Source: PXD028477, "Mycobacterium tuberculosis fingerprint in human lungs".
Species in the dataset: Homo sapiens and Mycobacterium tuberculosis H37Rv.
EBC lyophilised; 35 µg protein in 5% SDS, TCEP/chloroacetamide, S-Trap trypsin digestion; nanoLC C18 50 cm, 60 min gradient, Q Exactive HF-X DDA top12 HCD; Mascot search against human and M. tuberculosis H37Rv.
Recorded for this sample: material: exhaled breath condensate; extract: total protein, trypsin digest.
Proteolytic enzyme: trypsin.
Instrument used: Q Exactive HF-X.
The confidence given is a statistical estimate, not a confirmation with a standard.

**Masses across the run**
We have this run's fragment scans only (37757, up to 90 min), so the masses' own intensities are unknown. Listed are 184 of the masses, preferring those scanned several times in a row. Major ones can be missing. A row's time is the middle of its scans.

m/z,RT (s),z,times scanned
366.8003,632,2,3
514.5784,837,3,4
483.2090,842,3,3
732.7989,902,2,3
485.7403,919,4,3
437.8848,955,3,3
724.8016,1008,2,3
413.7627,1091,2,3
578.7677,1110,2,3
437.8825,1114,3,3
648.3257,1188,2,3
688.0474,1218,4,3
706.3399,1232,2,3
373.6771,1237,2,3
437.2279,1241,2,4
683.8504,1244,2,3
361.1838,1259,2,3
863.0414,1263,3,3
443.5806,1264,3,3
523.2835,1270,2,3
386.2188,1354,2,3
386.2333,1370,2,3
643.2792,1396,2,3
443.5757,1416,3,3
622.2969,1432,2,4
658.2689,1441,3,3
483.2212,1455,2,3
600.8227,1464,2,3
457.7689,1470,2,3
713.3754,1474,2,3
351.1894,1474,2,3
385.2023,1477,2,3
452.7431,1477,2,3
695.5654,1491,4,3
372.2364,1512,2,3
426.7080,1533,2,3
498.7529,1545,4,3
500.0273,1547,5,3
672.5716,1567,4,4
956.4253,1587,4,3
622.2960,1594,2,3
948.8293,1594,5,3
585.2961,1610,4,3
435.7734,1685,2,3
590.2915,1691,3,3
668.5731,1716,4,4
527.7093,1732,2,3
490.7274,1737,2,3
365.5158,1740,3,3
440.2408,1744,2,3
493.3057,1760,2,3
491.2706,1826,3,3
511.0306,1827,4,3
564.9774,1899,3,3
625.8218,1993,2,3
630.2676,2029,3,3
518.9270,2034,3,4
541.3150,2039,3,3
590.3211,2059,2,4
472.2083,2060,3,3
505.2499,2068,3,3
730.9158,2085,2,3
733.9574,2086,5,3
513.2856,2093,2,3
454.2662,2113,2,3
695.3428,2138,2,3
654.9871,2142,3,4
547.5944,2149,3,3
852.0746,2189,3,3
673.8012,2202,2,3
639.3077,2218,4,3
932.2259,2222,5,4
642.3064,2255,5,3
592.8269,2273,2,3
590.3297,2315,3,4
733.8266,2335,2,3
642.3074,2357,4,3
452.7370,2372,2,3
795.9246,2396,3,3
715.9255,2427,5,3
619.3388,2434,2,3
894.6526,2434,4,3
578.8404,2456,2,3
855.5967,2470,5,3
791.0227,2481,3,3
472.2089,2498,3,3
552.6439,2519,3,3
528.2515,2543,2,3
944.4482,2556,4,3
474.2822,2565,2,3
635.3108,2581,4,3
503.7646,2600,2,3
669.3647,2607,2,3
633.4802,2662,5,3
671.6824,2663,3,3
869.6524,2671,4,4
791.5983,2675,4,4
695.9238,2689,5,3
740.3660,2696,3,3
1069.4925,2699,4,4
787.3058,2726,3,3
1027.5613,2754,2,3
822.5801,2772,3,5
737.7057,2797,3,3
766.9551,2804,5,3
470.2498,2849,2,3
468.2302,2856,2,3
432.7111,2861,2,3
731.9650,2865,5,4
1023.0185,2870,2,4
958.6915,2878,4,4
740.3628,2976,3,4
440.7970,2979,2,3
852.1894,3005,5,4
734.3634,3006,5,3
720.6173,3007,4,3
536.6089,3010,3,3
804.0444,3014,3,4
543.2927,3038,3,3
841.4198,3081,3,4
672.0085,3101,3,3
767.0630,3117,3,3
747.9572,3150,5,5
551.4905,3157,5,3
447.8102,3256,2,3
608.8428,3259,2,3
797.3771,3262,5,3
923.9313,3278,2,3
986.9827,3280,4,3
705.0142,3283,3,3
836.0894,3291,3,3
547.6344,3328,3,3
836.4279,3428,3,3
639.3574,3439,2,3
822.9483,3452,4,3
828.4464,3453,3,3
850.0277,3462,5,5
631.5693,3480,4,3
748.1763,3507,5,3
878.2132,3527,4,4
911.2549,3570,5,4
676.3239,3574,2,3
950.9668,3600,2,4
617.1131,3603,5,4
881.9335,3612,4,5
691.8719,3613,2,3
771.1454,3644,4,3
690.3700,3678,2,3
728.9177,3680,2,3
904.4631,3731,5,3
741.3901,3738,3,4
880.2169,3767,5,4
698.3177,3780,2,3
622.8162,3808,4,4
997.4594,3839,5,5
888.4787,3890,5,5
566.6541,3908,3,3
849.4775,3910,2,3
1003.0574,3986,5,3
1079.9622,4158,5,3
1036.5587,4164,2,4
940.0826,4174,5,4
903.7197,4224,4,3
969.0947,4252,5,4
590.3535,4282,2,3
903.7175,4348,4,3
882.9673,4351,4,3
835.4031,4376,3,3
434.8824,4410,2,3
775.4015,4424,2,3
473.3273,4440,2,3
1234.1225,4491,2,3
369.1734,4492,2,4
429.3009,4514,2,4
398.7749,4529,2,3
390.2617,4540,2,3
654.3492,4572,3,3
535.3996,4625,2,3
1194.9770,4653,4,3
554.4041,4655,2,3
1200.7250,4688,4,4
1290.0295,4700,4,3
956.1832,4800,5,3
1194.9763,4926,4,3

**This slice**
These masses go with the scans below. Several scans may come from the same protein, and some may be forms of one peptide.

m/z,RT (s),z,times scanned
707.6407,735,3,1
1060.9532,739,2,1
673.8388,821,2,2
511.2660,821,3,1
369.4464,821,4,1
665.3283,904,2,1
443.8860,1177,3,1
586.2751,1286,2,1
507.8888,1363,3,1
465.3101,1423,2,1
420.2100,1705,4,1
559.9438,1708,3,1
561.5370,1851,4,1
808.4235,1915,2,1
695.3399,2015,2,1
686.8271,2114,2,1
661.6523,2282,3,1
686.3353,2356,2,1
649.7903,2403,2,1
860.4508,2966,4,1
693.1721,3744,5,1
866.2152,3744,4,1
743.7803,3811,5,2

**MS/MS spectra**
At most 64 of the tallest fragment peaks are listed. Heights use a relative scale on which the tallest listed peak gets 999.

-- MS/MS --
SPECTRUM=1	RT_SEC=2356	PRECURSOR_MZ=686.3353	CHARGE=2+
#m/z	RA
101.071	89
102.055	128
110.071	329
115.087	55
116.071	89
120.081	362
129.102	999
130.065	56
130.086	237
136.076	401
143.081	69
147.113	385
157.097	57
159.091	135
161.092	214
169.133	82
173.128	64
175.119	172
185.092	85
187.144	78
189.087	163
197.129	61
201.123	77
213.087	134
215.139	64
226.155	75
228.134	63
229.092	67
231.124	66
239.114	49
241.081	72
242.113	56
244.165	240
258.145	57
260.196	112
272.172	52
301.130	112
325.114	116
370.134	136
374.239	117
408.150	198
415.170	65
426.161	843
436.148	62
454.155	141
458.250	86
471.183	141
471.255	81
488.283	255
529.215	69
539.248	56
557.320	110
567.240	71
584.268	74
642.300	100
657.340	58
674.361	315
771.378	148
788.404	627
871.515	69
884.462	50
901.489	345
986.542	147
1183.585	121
Annotated peaks: {"147.113": "y1", "260.196": "y2", "374.239": "y3", "488.283": "y4", "674.361": "y5", "788.404": "y6", "901.489": "y7", "1183.585": "y10", "189.087": "b2", "471.183": "b5", "584.268": "b6", "129.102": "y1-H2O", "130.086": "y1-NH3", "471.255": "y4-NH3", "657.340": "y5-NH3", "771.378": "y6-NH3", "884.462": "y7-NH3", "454.155": "b5-NH3", "567.240": "b6-NH3", "161.092": "a2", "370.134": "int. SD[-18.0106]AN", "415.170": "int. NWN", "529.215": "int. NWNN", "159.091": "imm W"}
Putative IDs:
- TSD[-18.0106]ANINWNNLK	highly likely, 85%

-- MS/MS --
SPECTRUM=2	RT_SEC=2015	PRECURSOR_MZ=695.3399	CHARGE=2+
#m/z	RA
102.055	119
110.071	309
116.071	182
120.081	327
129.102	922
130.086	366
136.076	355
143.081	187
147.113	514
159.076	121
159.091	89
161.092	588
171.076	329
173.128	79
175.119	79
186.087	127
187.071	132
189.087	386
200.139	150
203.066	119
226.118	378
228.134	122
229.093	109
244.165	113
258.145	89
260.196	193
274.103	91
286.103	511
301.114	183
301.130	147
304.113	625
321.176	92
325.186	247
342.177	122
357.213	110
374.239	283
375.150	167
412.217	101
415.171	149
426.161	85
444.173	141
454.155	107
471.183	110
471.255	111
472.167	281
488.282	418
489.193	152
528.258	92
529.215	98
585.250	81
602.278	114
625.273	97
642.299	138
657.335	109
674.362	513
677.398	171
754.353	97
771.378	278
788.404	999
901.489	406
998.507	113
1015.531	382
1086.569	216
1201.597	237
Compared with scan 1, the neutral mass is about 18.01 Da heavier. Shared peaks include scan 1's b2, y1, y2, y3, y4, y5, y6 and y7. Shifted by that mass: scan 1's b5 to 489.193, b6 to 602.278, y10 to 1201.597.
Annotated peaks: {"147.113": "y1", "260.196": "y2", "374.239": "y3", "488.282": "y4", "674.362": "y5", "788.404": "y6", "901.489": "y7", "1015.531": "y8", "1086.569": "y9", "1201.597": "y10", "189.087": "b2", "304.113": "b3", "375.150": "b4", "489.193": "b5", "602.278": "b6", "129.102": "y1-H2O", "130.086": "y1-NH3", "357.213": "y3-NH3", "471.255": "y4-NH3", "657.335": "y5-NH3", "771.378": "y6-NH3", "998.507": "y8-NH3", "171.076": "b2-H2O", "286.103": "b3-H2O", "471.183": "b5-H2O", "472.167": "b5-NH3", "585.250": "b6-NH3", "161.092": "a2", "159.076": "int. DA-CO", "186.087": "int. AN", "187.071": "int. DA", "200.139": "int. NI-CO", "203.066": "int. SD", "228.134": "int. NI", "229.093": "int. NN", "274.103": "int. SDA", "301.114": "int. DAN", "301.130": "int. NW", "342.177": "int. NIN", "415.171": "int. NWN", "528.258": "int. NINW", "529.215": "int. NWNN", "159.091": "imm W"}
Putative IDs:
- TSDANINWNNLK	almost certain, 99%

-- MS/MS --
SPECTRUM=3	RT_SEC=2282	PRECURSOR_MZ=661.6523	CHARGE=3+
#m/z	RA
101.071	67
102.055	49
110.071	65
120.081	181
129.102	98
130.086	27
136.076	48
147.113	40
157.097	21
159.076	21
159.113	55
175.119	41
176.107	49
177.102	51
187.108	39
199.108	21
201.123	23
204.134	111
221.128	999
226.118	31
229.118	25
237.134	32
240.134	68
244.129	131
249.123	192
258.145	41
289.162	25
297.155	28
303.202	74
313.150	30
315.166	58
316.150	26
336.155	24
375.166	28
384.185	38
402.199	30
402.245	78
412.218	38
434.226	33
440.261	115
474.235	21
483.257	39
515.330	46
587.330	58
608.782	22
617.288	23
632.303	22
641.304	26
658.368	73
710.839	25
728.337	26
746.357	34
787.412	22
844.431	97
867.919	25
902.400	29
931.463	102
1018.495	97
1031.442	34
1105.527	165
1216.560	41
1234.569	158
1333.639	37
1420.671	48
Annotated peaks: {"147.113": "y1", "204.134": "y2", "303.202": "y3", "440.261": "y4", "587.330": "y5", "658.368": "y6", "787.412": "y7", "844.431": "y8", "931.463": "y9", "1018.495": "y10", "1105.527": "y11", "1234.569": "y12", "1333.639": "y13", "1420.671": "y14", "710.839": "y14(2+)", "746.357": "y15(2+)", "867.919": "y18(2+)", "249.123": "b2", "336.155": "b3", "129.102": "y1-H2O", "130.086": "y1-NH3", "187.108": "y2-NH3", "1216.560": "y12-H2O", "608.782": "y12-H2O(2+)", "375.166": "b4-H2O", "474.235": "b5-H2O", "632.303": "b7-H2O", "221.128": "a2", "157.097": "int. GV", "159.076": "int. AS", "201.123": "int. VE-CO", "226.118": "int. SGV-H2O", "229.118": "int. VE", "237.134": "int. HV", "240.134": "int. VAS-H2O", "244.129": "int. SGV", "258.145": "int. VAS", "315.166": "int. SGVA", "316.150": "int. SVE", "102.055": "imm E", "110.071": "imm H", "120.081": "imm F"}
Putative IDs:
- TFSGVASVESSSGEAFHVGK	almost certain, 99%

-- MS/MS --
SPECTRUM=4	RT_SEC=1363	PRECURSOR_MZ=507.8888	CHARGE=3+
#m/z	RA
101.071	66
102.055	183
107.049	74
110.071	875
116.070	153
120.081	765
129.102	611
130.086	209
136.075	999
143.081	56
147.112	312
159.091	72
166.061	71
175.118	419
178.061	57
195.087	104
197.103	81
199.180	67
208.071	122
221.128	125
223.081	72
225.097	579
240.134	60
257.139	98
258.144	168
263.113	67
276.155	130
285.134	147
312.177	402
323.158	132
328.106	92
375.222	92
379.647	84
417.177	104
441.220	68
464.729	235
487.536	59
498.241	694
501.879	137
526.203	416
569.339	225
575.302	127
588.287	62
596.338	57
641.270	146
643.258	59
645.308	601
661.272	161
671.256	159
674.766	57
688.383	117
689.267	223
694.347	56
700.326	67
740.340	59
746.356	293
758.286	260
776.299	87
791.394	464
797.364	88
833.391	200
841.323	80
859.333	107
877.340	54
Annotated peaks: {"175.118": "y1", "312.177": "y2", "441.220": "y3", "498.241": "y4", "645.308": "y5", "323.158": "y5(2+)", "746.356": "y6", "833.391": "y7", "285.134": "b2", "526.203": "b5", "689.267": "b6", "776.299": "b7", "877.340": "b8", "671.256": "b6-H2O", "758.286": "b7-H2O", "379.647": "b7-H2O(2+)", "859.333": "b8-H2O", "257.139": "a2", "661.272": "a6", "501.879": "parent-H2O(3+)", "102.055": "imm E", "110.071": "imm H", "120.081": "imm F", "136.075": "imm Y"}
Putative IDs:
- HFD[-18.0106]GSYSTFGEHR	about even, 55%
- HFDGS[-18.0106]YSTFGEHR	less likely, 30%
The site of the modification is ambiguous.

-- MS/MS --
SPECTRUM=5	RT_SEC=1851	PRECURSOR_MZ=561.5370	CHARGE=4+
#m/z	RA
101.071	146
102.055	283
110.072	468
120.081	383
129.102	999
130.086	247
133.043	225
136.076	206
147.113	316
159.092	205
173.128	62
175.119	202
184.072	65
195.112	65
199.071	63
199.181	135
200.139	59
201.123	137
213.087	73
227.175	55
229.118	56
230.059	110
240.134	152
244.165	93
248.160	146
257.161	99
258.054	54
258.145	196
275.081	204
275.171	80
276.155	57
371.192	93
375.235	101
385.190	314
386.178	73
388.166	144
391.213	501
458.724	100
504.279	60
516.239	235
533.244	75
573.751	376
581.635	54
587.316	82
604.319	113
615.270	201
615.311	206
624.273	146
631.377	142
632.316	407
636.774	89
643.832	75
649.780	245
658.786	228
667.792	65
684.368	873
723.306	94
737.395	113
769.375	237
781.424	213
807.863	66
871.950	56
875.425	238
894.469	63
Annotated peaks: {"147.113": "y1", "275.171": "y2", "244.165": "y4(2+)", "631.377": "y6", "643.832": "y11(2+)", "871.950": "y15(2+)", "581.635": "y15(3+)", "275.081": "b2", "388.166": "b3", "129.102": "y1-H2O", "130.086": "y1-NH3", "257.161": "y2-H2O", "258.145": "y2-NH3", "258.054": "b2-NH3", "133.043": "a1", "101.071": "imm Q", "102.055": "imm E", "120.081": "imm F", "136.076": "imm Y"}
Putative IDs:
- C[+57.0215]NLLAEKQYGFC[+57.0215]KGSVIQK	highly likely, 90%

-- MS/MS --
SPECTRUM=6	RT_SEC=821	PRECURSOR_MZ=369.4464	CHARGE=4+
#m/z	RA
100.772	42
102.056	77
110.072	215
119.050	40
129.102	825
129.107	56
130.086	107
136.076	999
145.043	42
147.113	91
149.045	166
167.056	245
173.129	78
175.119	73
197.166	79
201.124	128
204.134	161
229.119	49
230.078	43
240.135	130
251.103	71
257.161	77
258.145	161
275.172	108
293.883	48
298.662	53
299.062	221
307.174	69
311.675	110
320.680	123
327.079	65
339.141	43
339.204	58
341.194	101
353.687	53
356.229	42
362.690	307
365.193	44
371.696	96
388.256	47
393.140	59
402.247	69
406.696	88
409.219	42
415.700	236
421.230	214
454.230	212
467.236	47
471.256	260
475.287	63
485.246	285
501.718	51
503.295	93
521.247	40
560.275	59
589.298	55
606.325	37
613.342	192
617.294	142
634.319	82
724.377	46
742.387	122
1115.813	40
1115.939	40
Annotated peaks: {"147.113": "y1", "204.134": "y2", "341.194": "y3", "485.246": "y5", "613.342": "y6", "307.174": "y6(2+)", "742.387": "y7", "371.696": "y7(2+)", "421.230": "y8(2+)", "560.275": "y10(2+)", "617.294": "y11(2+)", "356.229": "b3", "471.256": "b4", "634.319": "b5", "129.102": "y1-H2O", "130.086": "y1-NH3", "467.236": "y5-H2O", "298.662": "y6-NH3(2+)", "724.377": "y7-H2O", "362.690": "y7-H2O(2+)", "339.204": "b3-NH3", "454.230": "b4-NH3", "606.325": "a5", "365.193": "parent-NH3(4+)", "201.124": "int. VE-CO", "229.119": "int. VE", "230.078": "int. ND", "240.135": "int. EK-H2O", "258.145": "int. EK", "339.141": "int. GSHG", "393.140": "int. NDY", "102.056": "imm E", "110.072": "imm H", "136.076": "imm Y"}
Putative IDs:
- KINDYVEKGSHGK	almost certain, 99%

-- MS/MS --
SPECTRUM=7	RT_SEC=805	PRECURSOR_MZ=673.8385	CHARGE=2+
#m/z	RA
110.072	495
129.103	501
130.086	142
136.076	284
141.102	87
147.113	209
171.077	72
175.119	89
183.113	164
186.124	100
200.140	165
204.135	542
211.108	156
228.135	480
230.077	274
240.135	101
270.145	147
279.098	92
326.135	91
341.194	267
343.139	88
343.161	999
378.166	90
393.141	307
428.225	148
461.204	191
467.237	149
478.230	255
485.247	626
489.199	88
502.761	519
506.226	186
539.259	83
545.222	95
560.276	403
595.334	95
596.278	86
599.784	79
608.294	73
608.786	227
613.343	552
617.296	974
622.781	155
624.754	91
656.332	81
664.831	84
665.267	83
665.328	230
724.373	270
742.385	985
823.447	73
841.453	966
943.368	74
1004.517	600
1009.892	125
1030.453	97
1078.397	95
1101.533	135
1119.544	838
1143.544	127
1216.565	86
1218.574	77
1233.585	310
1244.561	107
Compared with scan 6, this peptide measures about 128.09 Da lighter. Recurring here: that scan's y1, y2, y3, y5, y6, y7, y10(2+) and y11(2+). Shifted by that mass: that scan's b3 to 228.135 (b2 here), b4 to 343.161 (b3 here), b5 to 506.226 (b4 here).
Annotated peaks: {"147.113": "y1", "204.135": "y2", "341.194": "y3", "428.225": "y4", "485.247": "y5", "613.343": "y6", "742.385": "y7", "841.453": "y8", "1004.517": "y9", "502.761": "y9(2+)", "1119.544": "y10", "560.276": "y10(2+)", "1233.585": "y11", "617.296": "y11(2+)", "228.135": "b2", "343.161": "b3", "506.226": "b4", "1143.544": "b10", "129.103": "y1-H2O", "130.086": "y1-NH3", "186.124": "y2-H2O", "467.237": "y5-H2O", "595.334": "y6-H2O", "724.373": "y7-H2O", "823.447": "y8-H2O", "1101.533": "y10-H2O", "1216.565": "y11-NH3", "608.294": "y11-H2O(2+)", "608.786": "y11-NH3(2+)", "211.108": "b2-NH3", "326.135": "b3-NH3", "489.199": "b4-NH3", "200.140": "a2", "478.230": "a4", "664.831": "parent-H2O(2+)", "665.328": "parent-NH3(2+)", "230.077": "int. ND", "279.098": "int. DY", "378.166": "int. DYV", "393.141": "int. NDY", "110.072": "imm H", "136.076": "imm Y"}
Putative IDs:
- INDYVEKGSHGK	almost certain, 99%

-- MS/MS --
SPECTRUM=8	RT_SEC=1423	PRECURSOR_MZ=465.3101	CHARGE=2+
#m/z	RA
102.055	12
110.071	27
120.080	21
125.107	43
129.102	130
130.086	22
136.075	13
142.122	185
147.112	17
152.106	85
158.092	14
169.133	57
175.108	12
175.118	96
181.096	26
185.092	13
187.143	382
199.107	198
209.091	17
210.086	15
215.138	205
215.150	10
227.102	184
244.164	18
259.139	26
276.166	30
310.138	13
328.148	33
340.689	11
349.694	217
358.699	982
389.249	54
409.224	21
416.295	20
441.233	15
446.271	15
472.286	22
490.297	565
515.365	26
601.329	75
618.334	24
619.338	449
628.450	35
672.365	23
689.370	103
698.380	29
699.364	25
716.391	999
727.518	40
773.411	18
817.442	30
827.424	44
Annotated peaks: none made
Putative IDs: no confident match

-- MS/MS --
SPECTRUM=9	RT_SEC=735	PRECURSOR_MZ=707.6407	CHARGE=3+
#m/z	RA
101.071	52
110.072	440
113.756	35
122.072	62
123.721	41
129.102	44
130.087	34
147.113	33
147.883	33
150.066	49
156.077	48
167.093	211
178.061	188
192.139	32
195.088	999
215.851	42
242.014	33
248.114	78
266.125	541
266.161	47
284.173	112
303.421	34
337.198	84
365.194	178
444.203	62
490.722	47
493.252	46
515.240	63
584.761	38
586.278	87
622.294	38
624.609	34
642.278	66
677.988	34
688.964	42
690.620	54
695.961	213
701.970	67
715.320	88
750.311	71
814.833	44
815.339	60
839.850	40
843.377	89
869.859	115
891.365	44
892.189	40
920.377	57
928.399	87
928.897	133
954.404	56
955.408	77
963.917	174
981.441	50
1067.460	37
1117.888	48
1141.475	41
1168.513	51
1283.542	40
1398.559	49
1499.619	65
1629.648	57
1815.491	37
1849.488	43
Annotated peaks: {"147.113": "y1", "284.173": "y2", "444.203": "y3", "515.240": "y4", "586.278": "y5", "715.320": "y6", "843.377": "y7", "490.722": "y8(2+)", "1067.460": "y9", "1168.513": "y10", "584.761": "y10(2+)", "1283.542": "y11", "642.278": "y11(2+)", "1398.559": "y12", "1499.619": "y13", "750.311": "y13(2+)", "814.833": "y14(2+)", "928.399": "y16(2+)", "963.917": "y17(2+)", "195.088": "b2", "266.125": "b3", "365.194": "b4", "493.252": "b5", "622.294": "b6", "1141.475": "b11", "129.102": "y1-H2O", "130.087": "y1-NH3", "266.161": "y2-H2O", "869.859": "y15-H2O(2+)", "955.408": "y17-NH3(2+)", "248.114": "b3-H2O", "167.093": "a2", "337.198": "a4", "701.970": "parent-NH3(3+)", "101.071": "imm Q", "110.072": "imm H", "815.339": "y14(2+) M+1", "928.897": "y16(2+) M+1"}
Putative IDs:
- GHAVQETDDTSHQEAAC[+57.0215]HK	almost certain, 99%

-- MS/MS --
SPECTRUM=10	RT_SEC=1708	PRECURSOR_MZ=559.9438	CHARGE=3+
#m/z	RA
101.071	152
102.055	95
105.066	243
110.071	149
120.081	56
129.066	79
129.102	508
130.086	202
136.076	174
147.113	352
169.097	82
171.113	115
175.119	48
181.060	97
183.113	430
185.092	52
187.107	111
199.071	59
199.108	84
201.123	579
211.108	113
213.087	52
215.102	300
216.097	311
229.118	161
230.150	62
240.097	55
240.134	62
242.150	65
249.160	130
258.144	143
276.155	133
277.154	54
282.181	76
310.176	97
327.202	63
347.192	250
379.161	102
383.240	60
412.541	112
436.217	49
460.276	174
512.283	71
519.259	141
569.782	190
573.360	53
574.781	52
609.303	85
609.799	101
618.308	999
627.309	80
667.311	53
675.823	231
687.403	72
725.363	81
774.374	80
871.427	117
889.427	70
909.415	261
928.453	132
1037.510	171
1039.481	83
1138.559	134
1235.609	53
Annotated peaks: {"147.113": "y1", "276.155": "y2", "347.192": "y3", "460.276": "y4", "573.360": "y5", "687.403": "y6", "909.415": "y7", "1037.510": "y8", "519.259": "y8(2+)", "1138.559": "y9", "569.782": "y9(2+)", "1235.609": "y10", "618.308": "y10(2+)", "675.823": "y11(2+)", "725.363": "y12(2+)", "229.118": "b2", "129.102": "y1-H2O", "130.086": "y1-NH3", "258.144": "y2-H2O", "609.303": "y10-H2O(2+)", "609.799": "y10-NH3(2+)", "667.311": "y11-NH3(2+)", "211.108": "b2-H2O", "310.176": "b3-H2O", "102.055": "a1", "201.123": "a2", "171.113": "int. PT-CO", "185.092": "int. DP-CO", "187.107": "int. VD-CO", "199.108": "int. PT", "213.087": "int. DP", "215.102": "int. VD", "230.150": "int. TK", "327.202": "int. PTK"}
Putative IDs:
- EVVDPTKC[+119.0041]NLLAEK	highly likely, 90%

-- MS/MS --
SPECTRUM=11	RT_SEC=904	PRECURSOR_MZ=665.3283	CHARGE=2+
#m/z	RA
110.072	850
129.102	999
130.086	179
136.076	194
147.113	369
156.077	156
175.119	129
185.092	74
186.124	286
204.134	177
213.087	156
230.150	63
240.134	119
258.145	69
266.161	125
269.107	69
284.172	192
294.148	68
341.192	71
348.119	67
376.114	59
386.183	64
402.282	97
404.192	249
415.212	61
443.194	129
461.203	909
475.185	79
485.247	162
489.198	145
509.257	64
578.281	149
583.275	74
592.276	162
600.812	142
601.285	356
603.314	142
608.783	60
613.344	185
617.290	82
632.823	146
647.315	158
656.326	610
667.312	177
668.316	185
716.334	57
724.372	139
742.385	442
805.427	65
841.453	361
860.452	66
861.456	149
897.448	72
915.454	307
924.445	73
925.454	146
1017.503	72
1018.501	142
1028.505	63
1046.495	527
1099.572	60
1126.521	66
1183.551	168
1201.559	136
Compared with scan 7, this peptide measures about 17.02 Da lighter. The peaks in common include that scan's y1, y2, y3, y5, y6, y7 and y8. Moved by the same mass, divided by the ion's charge: scan 7's b4 to 489.198, b10 to 1126.521, y11(2+) to 608.783.
Annotated peaks: {"147.113": "y1", "204.134": "y2", "341.192": "y3", "485.247": "y5", "613.344": "y6", "742.385": "y7", "841.453": "y8", "608.783": "y11(2+)", "489.198": "b4", "1126.521": "b10", "1183.551": "b11", "592.276": "b11(2+)", "129.102": "y1-H2O", "130.086": "y1-NH3", "186.124": "y2-H2O", "724.372": "y7-H2O", "583.275": "b11-H2O(2+)", "461.203": "a4", "656.326": "parent-H2O(2+)", "376.114": "int. N[-17.0265]DY", "475.185": "int. N[-17.0265]DYV", "110.072": "imm H", "136.076": "imm Y"}
Putative IDs:
- IN[-17.0265]DYVEKGSHGK	more likely than not, 70%
- ETASLRQEMHK	less likely, 10%
More than one peptide fits the precursor and some of the fragments.

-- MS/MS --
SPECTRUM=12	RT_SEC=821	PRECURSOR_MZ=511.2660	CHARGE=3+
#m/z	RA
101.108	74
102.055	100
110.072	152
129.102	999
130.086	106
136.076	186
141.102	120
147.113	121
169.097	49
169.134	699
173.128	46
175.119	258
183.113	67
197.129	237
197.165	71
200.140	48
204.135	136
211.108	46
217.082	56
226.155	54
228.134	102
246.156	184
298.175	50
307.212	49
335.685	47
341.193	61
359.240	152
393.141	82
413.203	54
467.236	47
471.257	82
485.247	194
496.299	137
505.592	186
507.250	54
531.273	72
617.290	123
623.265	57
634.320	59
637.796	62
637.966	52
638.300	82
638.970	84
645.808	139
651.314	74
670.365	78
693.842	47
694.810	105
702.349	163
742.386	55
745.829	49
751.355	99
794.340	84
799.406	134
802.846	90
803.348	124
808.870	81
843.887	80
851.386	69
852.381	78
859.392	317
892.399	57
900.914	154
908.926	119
Relative to scan 6, the neutral mass is about 57.02 Da heavier. The peaks in common include scan 6's b4, b5, y1, y2, y3 and y5. Moved by the same mass, divided by the ion's charge: that scan's y6 to 670.365, y6(2+) to 335.685, y7 to 799.406, y11(2+) to 645.808.
Annotated peaks: {"147.113": "y1", "204.135": "y2", "341.193": "y3", "485.247": "y5", "670.365": "y6", "335.685": "y6(2+)", "799.406": "y7", "531.273": "y9(2+)", "645.808": "y11(2+)", "702.349": "y12(2+)", "471.257": "b4", "634.320": "b5", "129.102": "y1-H2O", "130.086": "y1-NH3", "467.236": "y5-H2O", "693.842": "y12-NH3(2+)", "617.290": "b5-NH3", "101.108": "a1", "505.592": "parent-NH3(3+)", "393.141": "int. NDY", "102.055": "imm E", "110.072": "imm H", "136.076": "imm Y"}
Putative IDs:
- KINDYVEK[+57.0215]GSHGK	more likely than not, 75%

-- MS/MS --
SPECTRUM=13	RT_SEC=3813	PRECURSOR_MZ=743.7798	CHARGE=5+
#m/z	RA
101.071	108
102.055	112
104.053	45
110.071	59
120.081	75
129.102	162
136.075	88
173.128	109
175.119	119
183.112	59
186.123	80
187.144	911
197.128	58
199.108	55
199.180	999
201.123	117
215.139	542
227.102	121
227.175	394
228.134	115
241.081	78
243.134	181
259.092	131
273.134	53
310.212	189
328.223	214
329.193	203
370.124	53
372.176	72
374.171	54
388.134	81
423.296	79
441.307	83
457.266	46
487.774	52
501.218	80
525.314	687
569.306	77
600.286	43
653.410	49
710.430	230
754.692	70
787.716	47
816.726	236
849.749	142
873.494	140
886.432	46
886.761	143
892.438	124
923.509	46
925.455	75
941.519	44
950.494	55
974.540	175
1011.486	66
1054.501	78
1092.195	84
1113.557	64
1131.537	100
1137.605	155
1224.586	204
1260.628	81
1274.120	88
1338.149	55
Annotated peaks: {"175.119": "y1", "1131.537": "y20(2+)", "754.692": "y20(3+)", "787.716": "y21(3+)", "1224.586": "y22(2+)", "816.726": "y22(3+)", "1274.120": "y23(2+)", "849.749": "y23(3+)", "1338.149": "y24(2+)", "892.438": "y24(3+)", "925.455": "y25(3+)", "1011.486": "y27(3+)", "1054.501": "y28(3+)", "1092.195": "y29(3+)", "227.175": "b2", "328.223": "b3", "441.307": "b4", "941.519": "b8", "310.212": "b3-H2O", "423.296": "b4-H2O", "923.509": "b8-H2O", "199.180": "a2", "370.124": "int. EEE-H2O", "372.176": "int. LEE", "388.134": "int. EEE", "457.266": "int. TILE", "501.218": "int. LEEE", "101.071": "imm Q", "102.055": "imm E", "104.053": "imm M", "136.075": "imm Y"}
Putative IDs:
- IITILEEEVQVSVCGLYTYGKPVPGRVTM[+15.9949]NMCR	about even, 40%
- IITILEEEVQVSVCGLYTYGKPVPGRVTMNM[+15.9949]CR	less likely, 30%
- IITILEEEVQVSVCGLYTYGKPVP[+15.9949]GRVTMNMCR	less likely, 15%
The site of the modification is ambiguous.

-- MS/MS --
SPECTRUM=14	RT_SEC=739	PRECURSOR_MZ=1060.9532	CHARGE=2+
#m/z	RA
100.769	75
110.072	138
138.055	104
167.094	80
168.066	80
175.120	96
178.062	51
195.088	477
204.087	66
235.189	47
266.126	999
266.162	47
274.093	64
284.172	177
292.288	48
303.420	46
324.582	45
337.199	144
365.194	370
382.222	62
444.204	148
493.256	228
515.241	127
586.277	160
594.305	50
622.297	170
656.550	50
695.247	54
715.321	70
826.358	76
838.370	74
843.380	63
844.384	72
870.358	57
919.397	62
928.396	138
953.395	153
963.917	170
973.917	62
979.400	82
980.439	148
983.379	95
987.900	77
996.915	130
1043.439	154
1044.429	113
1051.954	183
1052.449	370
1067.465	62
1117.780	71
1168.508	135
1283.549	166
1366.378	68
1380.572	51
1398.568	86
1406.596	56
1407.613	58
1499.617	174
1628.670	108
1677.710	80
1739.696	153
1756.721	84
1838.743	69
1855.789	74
The same neutral mass as scan 9, at another charge and at about the same time. The peaks in common include scan 9's y7, y9, y10, y11, y12, y13, y16(2+) and y17(2+).
Annotated peaks: {"284.172": "y2", "444.204": "y3", "515.241": "y4", "586.277": "y5", "715.321": "y6", "843.380": "y7", "980.439": "y8", "1067.465": "y9", "1168.508": "y10", "1283.549": "y11", "1398.568": "y12", "1499.617": "y13", "1628.670": "y14", "1756.721": "y15", "1855.789": "y16", "928.396": "y16(2+)", "963.917": "y17(2+)", "195.088": "b2", "266.126": "b3", "365.194": "b4", "493.256": "b5", "622.297": "b6", "838.370": "b8", "953.395": "b9", "1406.596": "b13", "1677.710": "b16", "987.900": "b18(2+)", "266.162": "y2-H2O", "826.358": "y7-NH3", "1380.572": "y12-H2O", "1739.696": "y15-NH3", "870.358": "y15-NH3(2+)", "1838.743": "y16-NH3", "919.397": "y16-H2O(2+)", "979.400": "b18-NH3(2+)", "167.094": "a2", "337.199": "a4", "1051.954": "parent-H2O(2+)", "1052.449": "parent-NH3(2+)", "110.072": "imm H"}
Putative IDs:
- GHAVQETDDTSHQEAAC[+57.0215]HK	almost certain, 99%

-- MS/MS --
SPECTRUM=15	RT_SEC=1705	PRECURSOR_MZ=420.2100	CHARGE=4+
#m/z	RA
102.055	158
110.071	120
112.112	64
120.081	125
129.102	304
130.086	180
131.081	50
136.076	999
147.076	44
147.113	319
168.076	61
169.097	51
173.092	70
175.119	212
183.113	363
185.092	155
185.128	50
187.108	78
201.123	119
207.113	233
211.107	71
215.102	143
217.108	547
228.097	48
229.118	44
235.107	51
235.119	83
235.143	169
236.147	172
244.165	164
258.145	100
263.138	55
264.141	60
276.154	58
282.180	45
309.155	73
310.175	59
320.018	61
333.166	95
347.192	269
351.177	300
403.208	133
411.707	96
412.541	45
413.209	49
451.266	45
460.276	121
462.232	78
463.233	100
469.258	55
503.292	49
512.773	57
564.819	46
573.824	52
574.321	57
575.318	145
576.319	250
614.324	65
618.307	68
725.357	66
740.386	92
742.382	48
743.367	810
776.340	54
Annotated peaks: {"147.113": "y1", "276.154": "y2", "347.192": "y3", "460.276": "y4", "618.307": "y10(2+)", "412.541": "y10(3+)", "725.357": "y12(2+)", "229.118": "b2", "129.102": "y1-H2O", "130.086": "y1-NH3", "258.145": "y2-H2O", "211.107": "b2-H2O", "310.175": "b3-H2O", "102.055": "a1", "201.123": "a2"}
Putative IDs:
- EVVDPTKC[+119.0041]NLLAEK	less likely, 35%

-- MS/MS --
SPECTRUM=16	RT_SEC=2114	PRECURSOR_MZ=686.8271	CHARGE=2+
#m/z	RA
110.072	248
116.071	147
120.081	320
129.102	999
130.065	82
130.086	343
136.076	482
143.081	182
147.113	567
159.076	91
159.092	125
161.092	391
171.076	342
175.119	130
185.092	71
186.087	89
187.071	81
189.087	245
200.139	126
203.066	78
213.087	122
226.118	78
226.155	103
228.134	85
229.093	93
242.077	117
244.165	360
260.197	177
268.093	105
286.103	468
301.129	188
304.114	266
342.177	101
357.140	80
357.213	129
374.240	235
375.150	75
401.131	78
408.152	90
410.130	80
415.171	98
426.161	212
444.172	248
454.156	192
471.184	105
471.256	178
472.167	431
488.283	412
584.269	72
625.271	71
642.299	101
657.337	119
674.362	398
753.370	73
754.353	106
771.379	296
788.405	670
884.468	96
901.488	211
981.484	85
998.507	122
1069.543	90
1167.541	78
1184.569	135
Annotated peaks: {"147.113": "y1", "260.197": "y2", "374.240": "y3", "488.283": "y4", "674.362": "y5", "788.405": "y6", "901.488": "y7", "998.507": "y8", "1069.543": "y9", "1184.569": "y10", "189.087": "b2", "304.114": "b3", "375.150": "b4", "472.167": "b5", "129.102": "y1-H2O", "130.086": "y1-NH3", "357.213": "y3-NH3", "471.256": "y4-NH3", "657.337": "y5-NH3", "771.379": "y6-NH3", "884.468": "y7-NH3", "981.484": "y8-NH3", "1167.541": "y10-NH3", "171.076": "b2-H2O", "286.103": "b3-H2O", "357.140": "b4-H2O", "454.156": "b5-H2O", "161.092": "a2", "444.172": "a5", "159.076": "int. DA-CO", "187.071": "int. DA", "200.139": "int. IN-CO", "203.066": "int. SD", "228.134": "int. IN", "229.093": "int. NN", "301.129": "int. NW", "342.177": "int. NNL", "415.171": "int. NWN", "159.092": "imm W"}
Putative IDs:
- TSDAN[-17.0265]INWNNLK	about even, 45%
- TSDANIN[-17.0265]WNNLK	less likely, 25%
The site of the modification is ambiguous.

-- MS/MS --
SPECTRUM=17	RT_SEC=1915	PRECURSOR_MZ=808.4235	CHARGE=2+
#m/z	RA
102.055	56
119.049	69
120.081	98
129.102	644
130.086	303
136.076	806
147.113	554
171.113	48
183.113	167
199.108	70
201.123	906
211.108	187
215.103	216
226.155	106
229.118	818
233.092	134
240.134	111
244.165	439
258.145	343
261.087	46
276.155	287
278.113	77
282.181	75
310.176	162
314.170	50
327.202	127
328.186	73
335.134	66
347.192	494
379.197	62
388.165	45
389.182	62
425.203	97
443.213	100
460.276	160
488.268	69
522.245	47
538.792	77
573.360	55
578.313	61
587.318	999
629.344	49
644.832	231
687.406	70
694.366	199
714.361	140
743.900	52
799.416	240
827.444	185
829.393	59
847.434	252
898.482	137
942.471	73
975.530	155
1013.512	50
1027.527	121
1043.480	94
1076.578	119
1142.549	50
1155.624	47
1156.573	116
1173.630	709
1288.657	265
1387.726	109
Compared with scan 10, this peptide measures about 61.98 Da lighter. Recurring here: scan 10's b2, y1, y2, y3, y4, y5 and y6. Moved by the same mass, divided by the ion's charge: scan 10's y7 to 847.434, y8 to 975.530, y8(2+) to 488.268, y9 to 1076.578, y9(2+) to 538.792.
Annotated peaks: {"147.113": "y1", "276.155": "y2", "347.192": "y3", "460.276": "y4", "573.360": "y5", "687.406": "y6", "847.434": "y7", "975.530": "y8", "488.268": "y8(2+)", "1076.578": "y9", "538.792": "y9(2+)", "1173.630": "y10", "587.318": "y10(2+)", "1288.657": "y11", "644.832": "y11(2+)", "1387.726": "y12", "694.366": "y12(2+)", "743.900": "y13(2+)", "229.118": "b2", "328.186": "b3", "443.213": "b4", "1043.480": "b9", "522.245": "b9(2+)", "1156.573": "b10", "129.102": "y1-H2O", "130.086": "y1-NH3", "258.145": "y2-H2O", "1155.624": "y10-H2O", "578.313": "y10-H2O(2+)", "211.108": "b2-H2O", "310.176": "b3-H2O", "425.203": "b4-H2O", "102.055": "a1", "201.123": "a2", "799.416": "parent-H2O(2+)", "171.113": "int. PT-CO", "199.108": "int. PT", "215.103": "int. VD", "314.170": "int. VVD", "327.202": "int. PTK", "388.165": "int. C[+57.0215]NL", "714.361": "int. PTKC[+57.0215]NL"}
Putative IDs:
- EVVDPTKC[+57.0215]NLLAEK	almost certain, 99%

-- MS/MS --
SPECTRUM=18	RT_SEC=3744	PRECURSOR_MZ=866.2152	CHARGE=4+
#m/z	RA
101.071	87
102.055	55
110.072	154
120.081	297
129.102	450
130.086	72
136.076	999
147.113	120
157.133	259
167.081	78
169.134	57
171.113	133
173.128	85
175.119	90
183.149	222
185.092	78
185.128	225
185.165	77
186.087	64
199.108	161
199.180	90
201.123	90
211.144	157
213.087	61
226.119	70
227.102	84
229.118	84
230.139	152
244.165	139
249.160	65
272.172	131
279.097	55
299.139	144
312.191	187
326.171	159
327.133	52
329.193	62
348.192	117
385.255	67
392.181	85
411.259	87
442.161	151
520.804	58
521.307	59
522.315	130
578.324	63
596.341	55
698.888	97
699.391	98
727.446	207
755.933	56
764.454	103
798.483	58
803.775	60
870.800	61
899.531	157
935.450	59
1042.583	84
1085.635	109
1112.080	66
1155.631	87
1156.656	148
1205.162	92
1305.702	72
Annotated peaks: {"147.113": "y1", "727.446": "y6", "798.483": "y7", "899.531": "y8", "1085.635": "y10", "1042.583": "y19(2+)", "1205.162": "y22(2+)", "803.775": "y22(3+)", "1305.702": "y24(2+)", "870.800": "y24(3+)", "185.128": "b2", "348.192": "b3", "129.102": "y1-H2O", "130.086": "y1-NH3", "157.133": "a2", "326.171": "int. PDI", "392.181": "int. YDL", "442.161": "int. YYD", "101.071": "imm Q", "110.072": "imm H", "136.076": "imm Y"}
Putative IDs:
- ALYYDLISNPDIHGTYKDLLASVTAPQKNLK	highly likely, 90%

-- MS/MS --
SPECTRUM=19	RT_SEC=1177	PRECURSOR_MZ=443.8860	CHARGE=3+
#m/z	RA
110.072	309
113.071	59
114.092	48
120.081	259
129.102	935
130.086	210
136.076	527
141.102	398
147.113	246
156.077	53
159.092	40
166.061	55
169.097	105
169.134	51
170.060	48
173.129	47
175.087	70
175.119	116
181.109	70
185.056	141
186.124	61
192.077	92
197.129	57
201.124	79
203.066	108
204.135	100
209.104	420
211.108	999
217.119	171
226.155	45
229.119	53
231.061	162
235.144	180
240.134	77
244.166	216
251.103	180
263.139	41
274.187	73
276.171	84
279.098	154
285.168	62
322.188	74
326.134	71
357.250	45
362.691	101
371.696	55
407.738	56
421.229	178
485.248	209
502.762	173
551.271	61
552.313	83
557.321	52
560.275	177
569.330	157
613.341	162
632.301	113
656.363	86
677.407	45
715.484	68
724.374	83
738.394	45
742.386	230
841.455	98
Relative to scan 7, the neutral mass is about 17.03 Da lighter. Recurring here: scan 7's y1, y2, y5, y6, y7, y8, y9(2+) and y10(2+). Moved by the same mass: that scan's b2 to 211.108, b3 to 326.134.
Annotated peaks: {"147.113": "y1", "204.135": "y2", "485.248": "y5", "613.341": "y6", "742.386": "y7", "371.696": "y7(2+)", "841.455": "y8", "421.229": "y8(2+)", "502.762": "y9(2+)", "560.275": "y10(2+)", "211.108": "b2", "326.134": "b3", "129.102": "y1-H2O", "130.086": "y1-NH3", "186.124": "y2-H2O", "724.374": "y7-H2O", "362.691": "y7-H2O(2+)", "551.271": "y10-H2O(2+)", "201.124": "int. VE-CO", "229.119": "int. VE", "235.144": "int. YV-CO", "251.103": "int. DY-CO", "263.139": "int. YV", "279.098": "int. DY", "110.072": "imm H", "136.076": "imm Y"}
Putative IDs:
- IN[-17.0265]DYVEKGSHGK	more likely than not, 75%

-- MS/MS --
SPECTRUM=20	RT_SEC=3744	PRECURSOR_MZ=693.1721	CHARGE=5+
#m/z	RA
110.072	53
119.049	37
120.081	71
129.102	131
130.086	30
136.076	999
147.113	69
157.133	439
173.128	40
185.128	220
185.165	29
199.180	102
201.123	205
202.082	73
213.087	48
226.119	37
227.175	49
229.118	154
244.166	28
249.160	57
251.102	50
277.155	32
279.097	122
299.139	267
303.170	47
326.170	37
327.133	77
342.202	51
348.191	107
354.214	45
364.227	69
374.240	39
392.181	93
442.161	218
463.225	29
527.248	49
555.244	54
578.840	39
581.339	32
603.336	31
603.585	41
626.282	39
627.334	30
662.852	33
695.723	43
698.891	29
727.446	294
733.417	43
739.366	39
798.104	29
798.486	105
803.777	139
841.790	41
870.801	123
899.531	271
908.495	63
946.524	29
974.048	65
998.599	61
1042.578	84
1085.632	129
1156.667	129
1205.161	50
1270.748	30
The same neutral mass as scan 18, in a different charge state and at about the same time. The peaks in common include scan 18's y6, y7, y8, y10, y19(2+), y22(2+), y22(3+) and y24(3+).
Annotated peaks: {"147.113": "y1", "374.240": "y3", "727.446": "y6", "364.227": "y6(2+)", "798.486": "y7", "899.531": "y8", "998.599": "y9", "1085.632": "y10", "1156.667": "y11", "578.840": "y11(2+)", "974.048": "y18(2+)", "1042.578": "y19(2+)", "1205.161": "y22(2+)", "803.777": "y22(3+)", "841.790": "y23(3+)", "870.801": "y24(3+)", "908.495": "y25(3+)", "185.128": "b2", "348.191": "b3", "626.282": "b5", "739.366": "b6", "129.102": "y1-H2O", "130.086": "y1-NH3", "157.133": "a2", "173.128": "int. IS-CO", "199.180": "int. LI-CO", "201.123": "int. IS", "202.082": "int. SN", "213.087": "int. PD", "226.119": "int. PQ", "227.175": "int. LI", "229.118": "int. DL", "249.160": "int. LY-CO", "251.102": "int. YD-CO", "277.155": "int. LY", "279.097": "int. YD", "299.139": "int. YY-CO", "326.170": "int. PDI", "327.133": "int. YY", "342.202": "int. DLI", "354.214": "int. PQK", "392.181": "int. YDL", "442.161": "int. YYD", "555.244": "int. LYYD", "581.339": "int. PQKNL", "110.072": "imm H", "136.076": "imm Y"}
Putative IDs:
- ALYYDLISNPDIHGTYKDLLASVTAPQKNLK	almost certain, 99%

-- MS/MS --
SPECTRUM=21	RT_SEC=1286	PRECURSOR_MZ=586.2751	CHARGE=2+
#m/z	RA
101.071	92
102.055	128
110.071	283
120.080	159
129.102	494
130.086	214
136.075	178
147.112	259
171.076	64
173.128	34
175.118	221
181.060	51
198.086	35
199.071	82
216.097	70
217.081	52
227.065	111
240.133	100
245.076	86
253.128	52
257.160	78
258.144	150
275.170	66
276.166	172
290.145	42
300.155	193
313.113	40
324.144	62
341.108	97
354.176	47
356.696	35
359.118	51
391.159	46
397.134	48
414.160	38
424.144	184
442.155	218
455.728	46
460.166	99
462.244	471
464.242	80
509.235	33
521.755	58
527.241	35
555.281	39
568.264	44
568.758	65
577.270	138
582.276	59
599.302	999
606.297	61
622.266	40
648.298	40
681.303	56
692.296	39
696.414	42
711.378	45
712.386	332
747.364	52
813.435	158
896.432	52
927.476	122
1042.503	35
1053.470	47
Annotated peaks: {"175.118": "y1", "276.166": "y2", "462.244": "y3", "599.302": "y4", "300.155": "y4(2+)", "712.386": "y5", "356.696": "y5(2+)", "813.435": "y6", "927.476": "y7", "464.242": "y7(2+)", "1042.503": "y8", "521.755": "y8(2+)", "245.076": "b2", "359.118": "b3", "460.166": "b4", "582.276": "y4-NH3", "455.728": "y7-NH3(2+)", "227.065": "b2-H2O", "341.108": "b3-H2O", "442.155": "b4-H2O", "692.296": "b6-H2O", "102.055": "a1", "217.081": "a2", "577.270": "parent-H2O(2+)", "198.086": "int. NT-H2O", "216.097": "int. NT", "324.144": "int. HW", "110.071": "imm H"}
Putative IDs:
- EDNTIHWTR	almost certain, 99%

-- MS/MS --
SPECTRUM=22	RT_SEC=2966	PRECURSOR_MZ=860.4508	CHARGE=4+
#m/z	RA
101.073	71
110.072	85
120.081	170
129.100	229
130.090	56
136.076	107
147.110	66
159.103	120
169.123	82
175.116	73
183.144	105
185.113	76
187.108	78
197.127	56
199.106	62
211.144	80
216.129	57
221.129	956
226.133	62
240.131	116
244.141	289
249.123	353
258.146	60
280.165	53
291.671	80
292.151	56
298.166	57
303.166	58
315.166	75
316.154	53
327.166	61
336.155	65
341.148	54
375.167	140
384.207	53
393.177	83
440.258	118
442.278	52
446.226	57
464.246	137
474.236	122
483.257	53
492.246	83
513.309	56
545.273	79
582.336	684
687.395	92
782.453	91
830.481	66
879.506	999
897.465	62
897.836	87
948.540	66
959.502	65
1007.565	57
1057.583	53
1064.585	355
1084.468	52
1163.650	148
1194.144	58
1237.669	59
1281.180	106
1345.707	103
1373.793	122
Annotated peaks: {"175.116": "y1", "582.336": "y6", "291.671": "y6(2+)", "782.453": "y8", "879.506": "y9", "440.258": "y9(2+)", "1007.565": "y10", "1064.585": "y11", "1163.650": "y12", "1373.793": "y14", "687.395": "y14(2+)", "830.481": "y17(2+)", "948.540": "y19(2+)", "1194.144": "y24(2+)", "1237.669": "y25(2+)", "1281.180": "y26(2+)", "1345.707": "y27(2+)", "897.465": "y27(3+)", "959.502": "y29(3+)", "249.123": "b2", "336.155": "b3", "393.177": "b4", "492.246": "b5", "375.167": "b4-H2O", "474.236": "b5-H2O", "545.273": "b6-H2O", "221.129": "a2", "187.108": "int. SV", "197.127": "int. PV", "199.106": "int. TP", "211.144": "int. PI", "258.146": "int. VAS", "315.166": "int. SGVA", "110.072": "imm H", "120.081": "imm F"}
Putative IDs:
- TFSGVASVESSSGEAFHVGKTPIVGQPSIPGGPVR	almost certain, 99%

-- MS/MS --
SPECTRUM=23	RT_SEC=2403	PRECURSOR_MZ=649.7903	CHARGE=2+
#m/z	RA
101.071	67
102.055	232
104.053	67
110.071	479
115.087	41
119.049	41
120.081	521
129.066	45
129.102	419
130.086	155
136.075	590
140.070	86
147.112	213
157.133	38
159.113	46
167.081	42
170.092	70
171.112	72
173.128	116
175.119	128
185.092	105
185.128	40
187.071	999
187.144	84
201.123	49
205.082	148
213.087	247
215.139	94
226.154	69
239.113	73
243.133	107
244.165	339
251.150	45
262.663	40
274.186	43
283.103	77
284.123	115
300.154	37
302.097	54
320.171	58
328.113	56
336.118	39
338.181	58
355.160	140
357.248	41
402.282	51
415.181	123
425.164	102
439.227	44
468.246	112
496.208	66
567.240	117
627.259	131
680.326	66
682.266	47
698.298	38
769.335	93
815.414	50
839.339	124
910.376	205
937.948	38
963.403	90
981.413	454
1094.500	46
Annotated peaks: {"205.082": "y2", "171.112": "b2", "300.154": "b3", "415.181": "b4", "627.259": "b6", "839.339": "b8", "910.376": "b9", "981.413": "b10", "1094.500": "b11", "187.071": "y2-H2O", "769.335": "y8-H2O", "963.403": "b10-H2O", "284.123": "int. PDA", "302.097": "int. GED", "328.113": "int. DPD", "355.160": "int. PDAA", "425.164": "int. DPDP", "468.246": "int. PDAAI", "567.240": "int. PDPDAA", "102.055": "imm E"}
Putative IDs:
- LGEDPDPDAAIEG	almost certain, 99%

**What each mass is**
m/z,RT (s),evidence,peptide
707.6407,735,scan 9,GHAVQETDDTSHQEAAC[+57.0215]HK
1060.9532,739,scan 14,GHAVQETDDTSHQEAAC[+57.0215]HK
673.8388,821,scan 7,INDYVEKGSHGK
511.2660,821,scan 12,KINDYVEK[+57.0215]GSHGK (uncertain)
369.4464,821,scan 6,KINDYVEKGSHGK
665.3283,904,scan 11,IN[-17.0265]DYVEKGSHGK (uncertain)
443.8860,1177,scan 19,IN[-17.0265]DYVEKGSHGK (uncertain)
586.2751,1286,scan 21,EDNTIHWTR
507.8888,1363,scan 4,HFD[-18.0106]GSYSTFGEHR (site uncertain)
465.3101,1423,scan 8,unknown
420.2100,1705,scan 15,EVVDPTKC[+119.0041]NLLAEK (only a guess)
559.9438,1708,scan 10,EVVDPTKC[+119.0041]NLLAEK
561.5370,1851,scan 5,C[+57.0215]NLLAEKQYGFC[+57.0215]KGSVIQK
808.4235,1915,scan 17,EVVDPTKC[+57.0215]NLLAEK
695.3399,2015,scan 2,TSDANINWNNLK
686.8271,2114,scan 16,TSDAN[-17.0265]INWNNLK (only a guess)
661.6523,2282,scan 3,TFSGVASVESSSGEAFHVGK
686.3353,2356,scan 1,TSD[-18.0106]ANINWNNLK
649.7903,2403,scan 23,LGEDPDPDAAIEG
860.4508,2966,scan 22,TFSGVASVESSSGEAFHVGKTPIVGQPSIPGGPVR
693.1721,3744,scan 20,ALYYDLISNPDIHGTYKDLLASVTAPQKNLK
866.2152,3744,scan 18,ALYYDLISNPDIHGTYKDLLASVTAPQKNLK
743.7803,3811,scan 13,IITILEEEVQVSVCGLYTYGKPVPGRVTM[+15.9949]NMCR (site uncertain)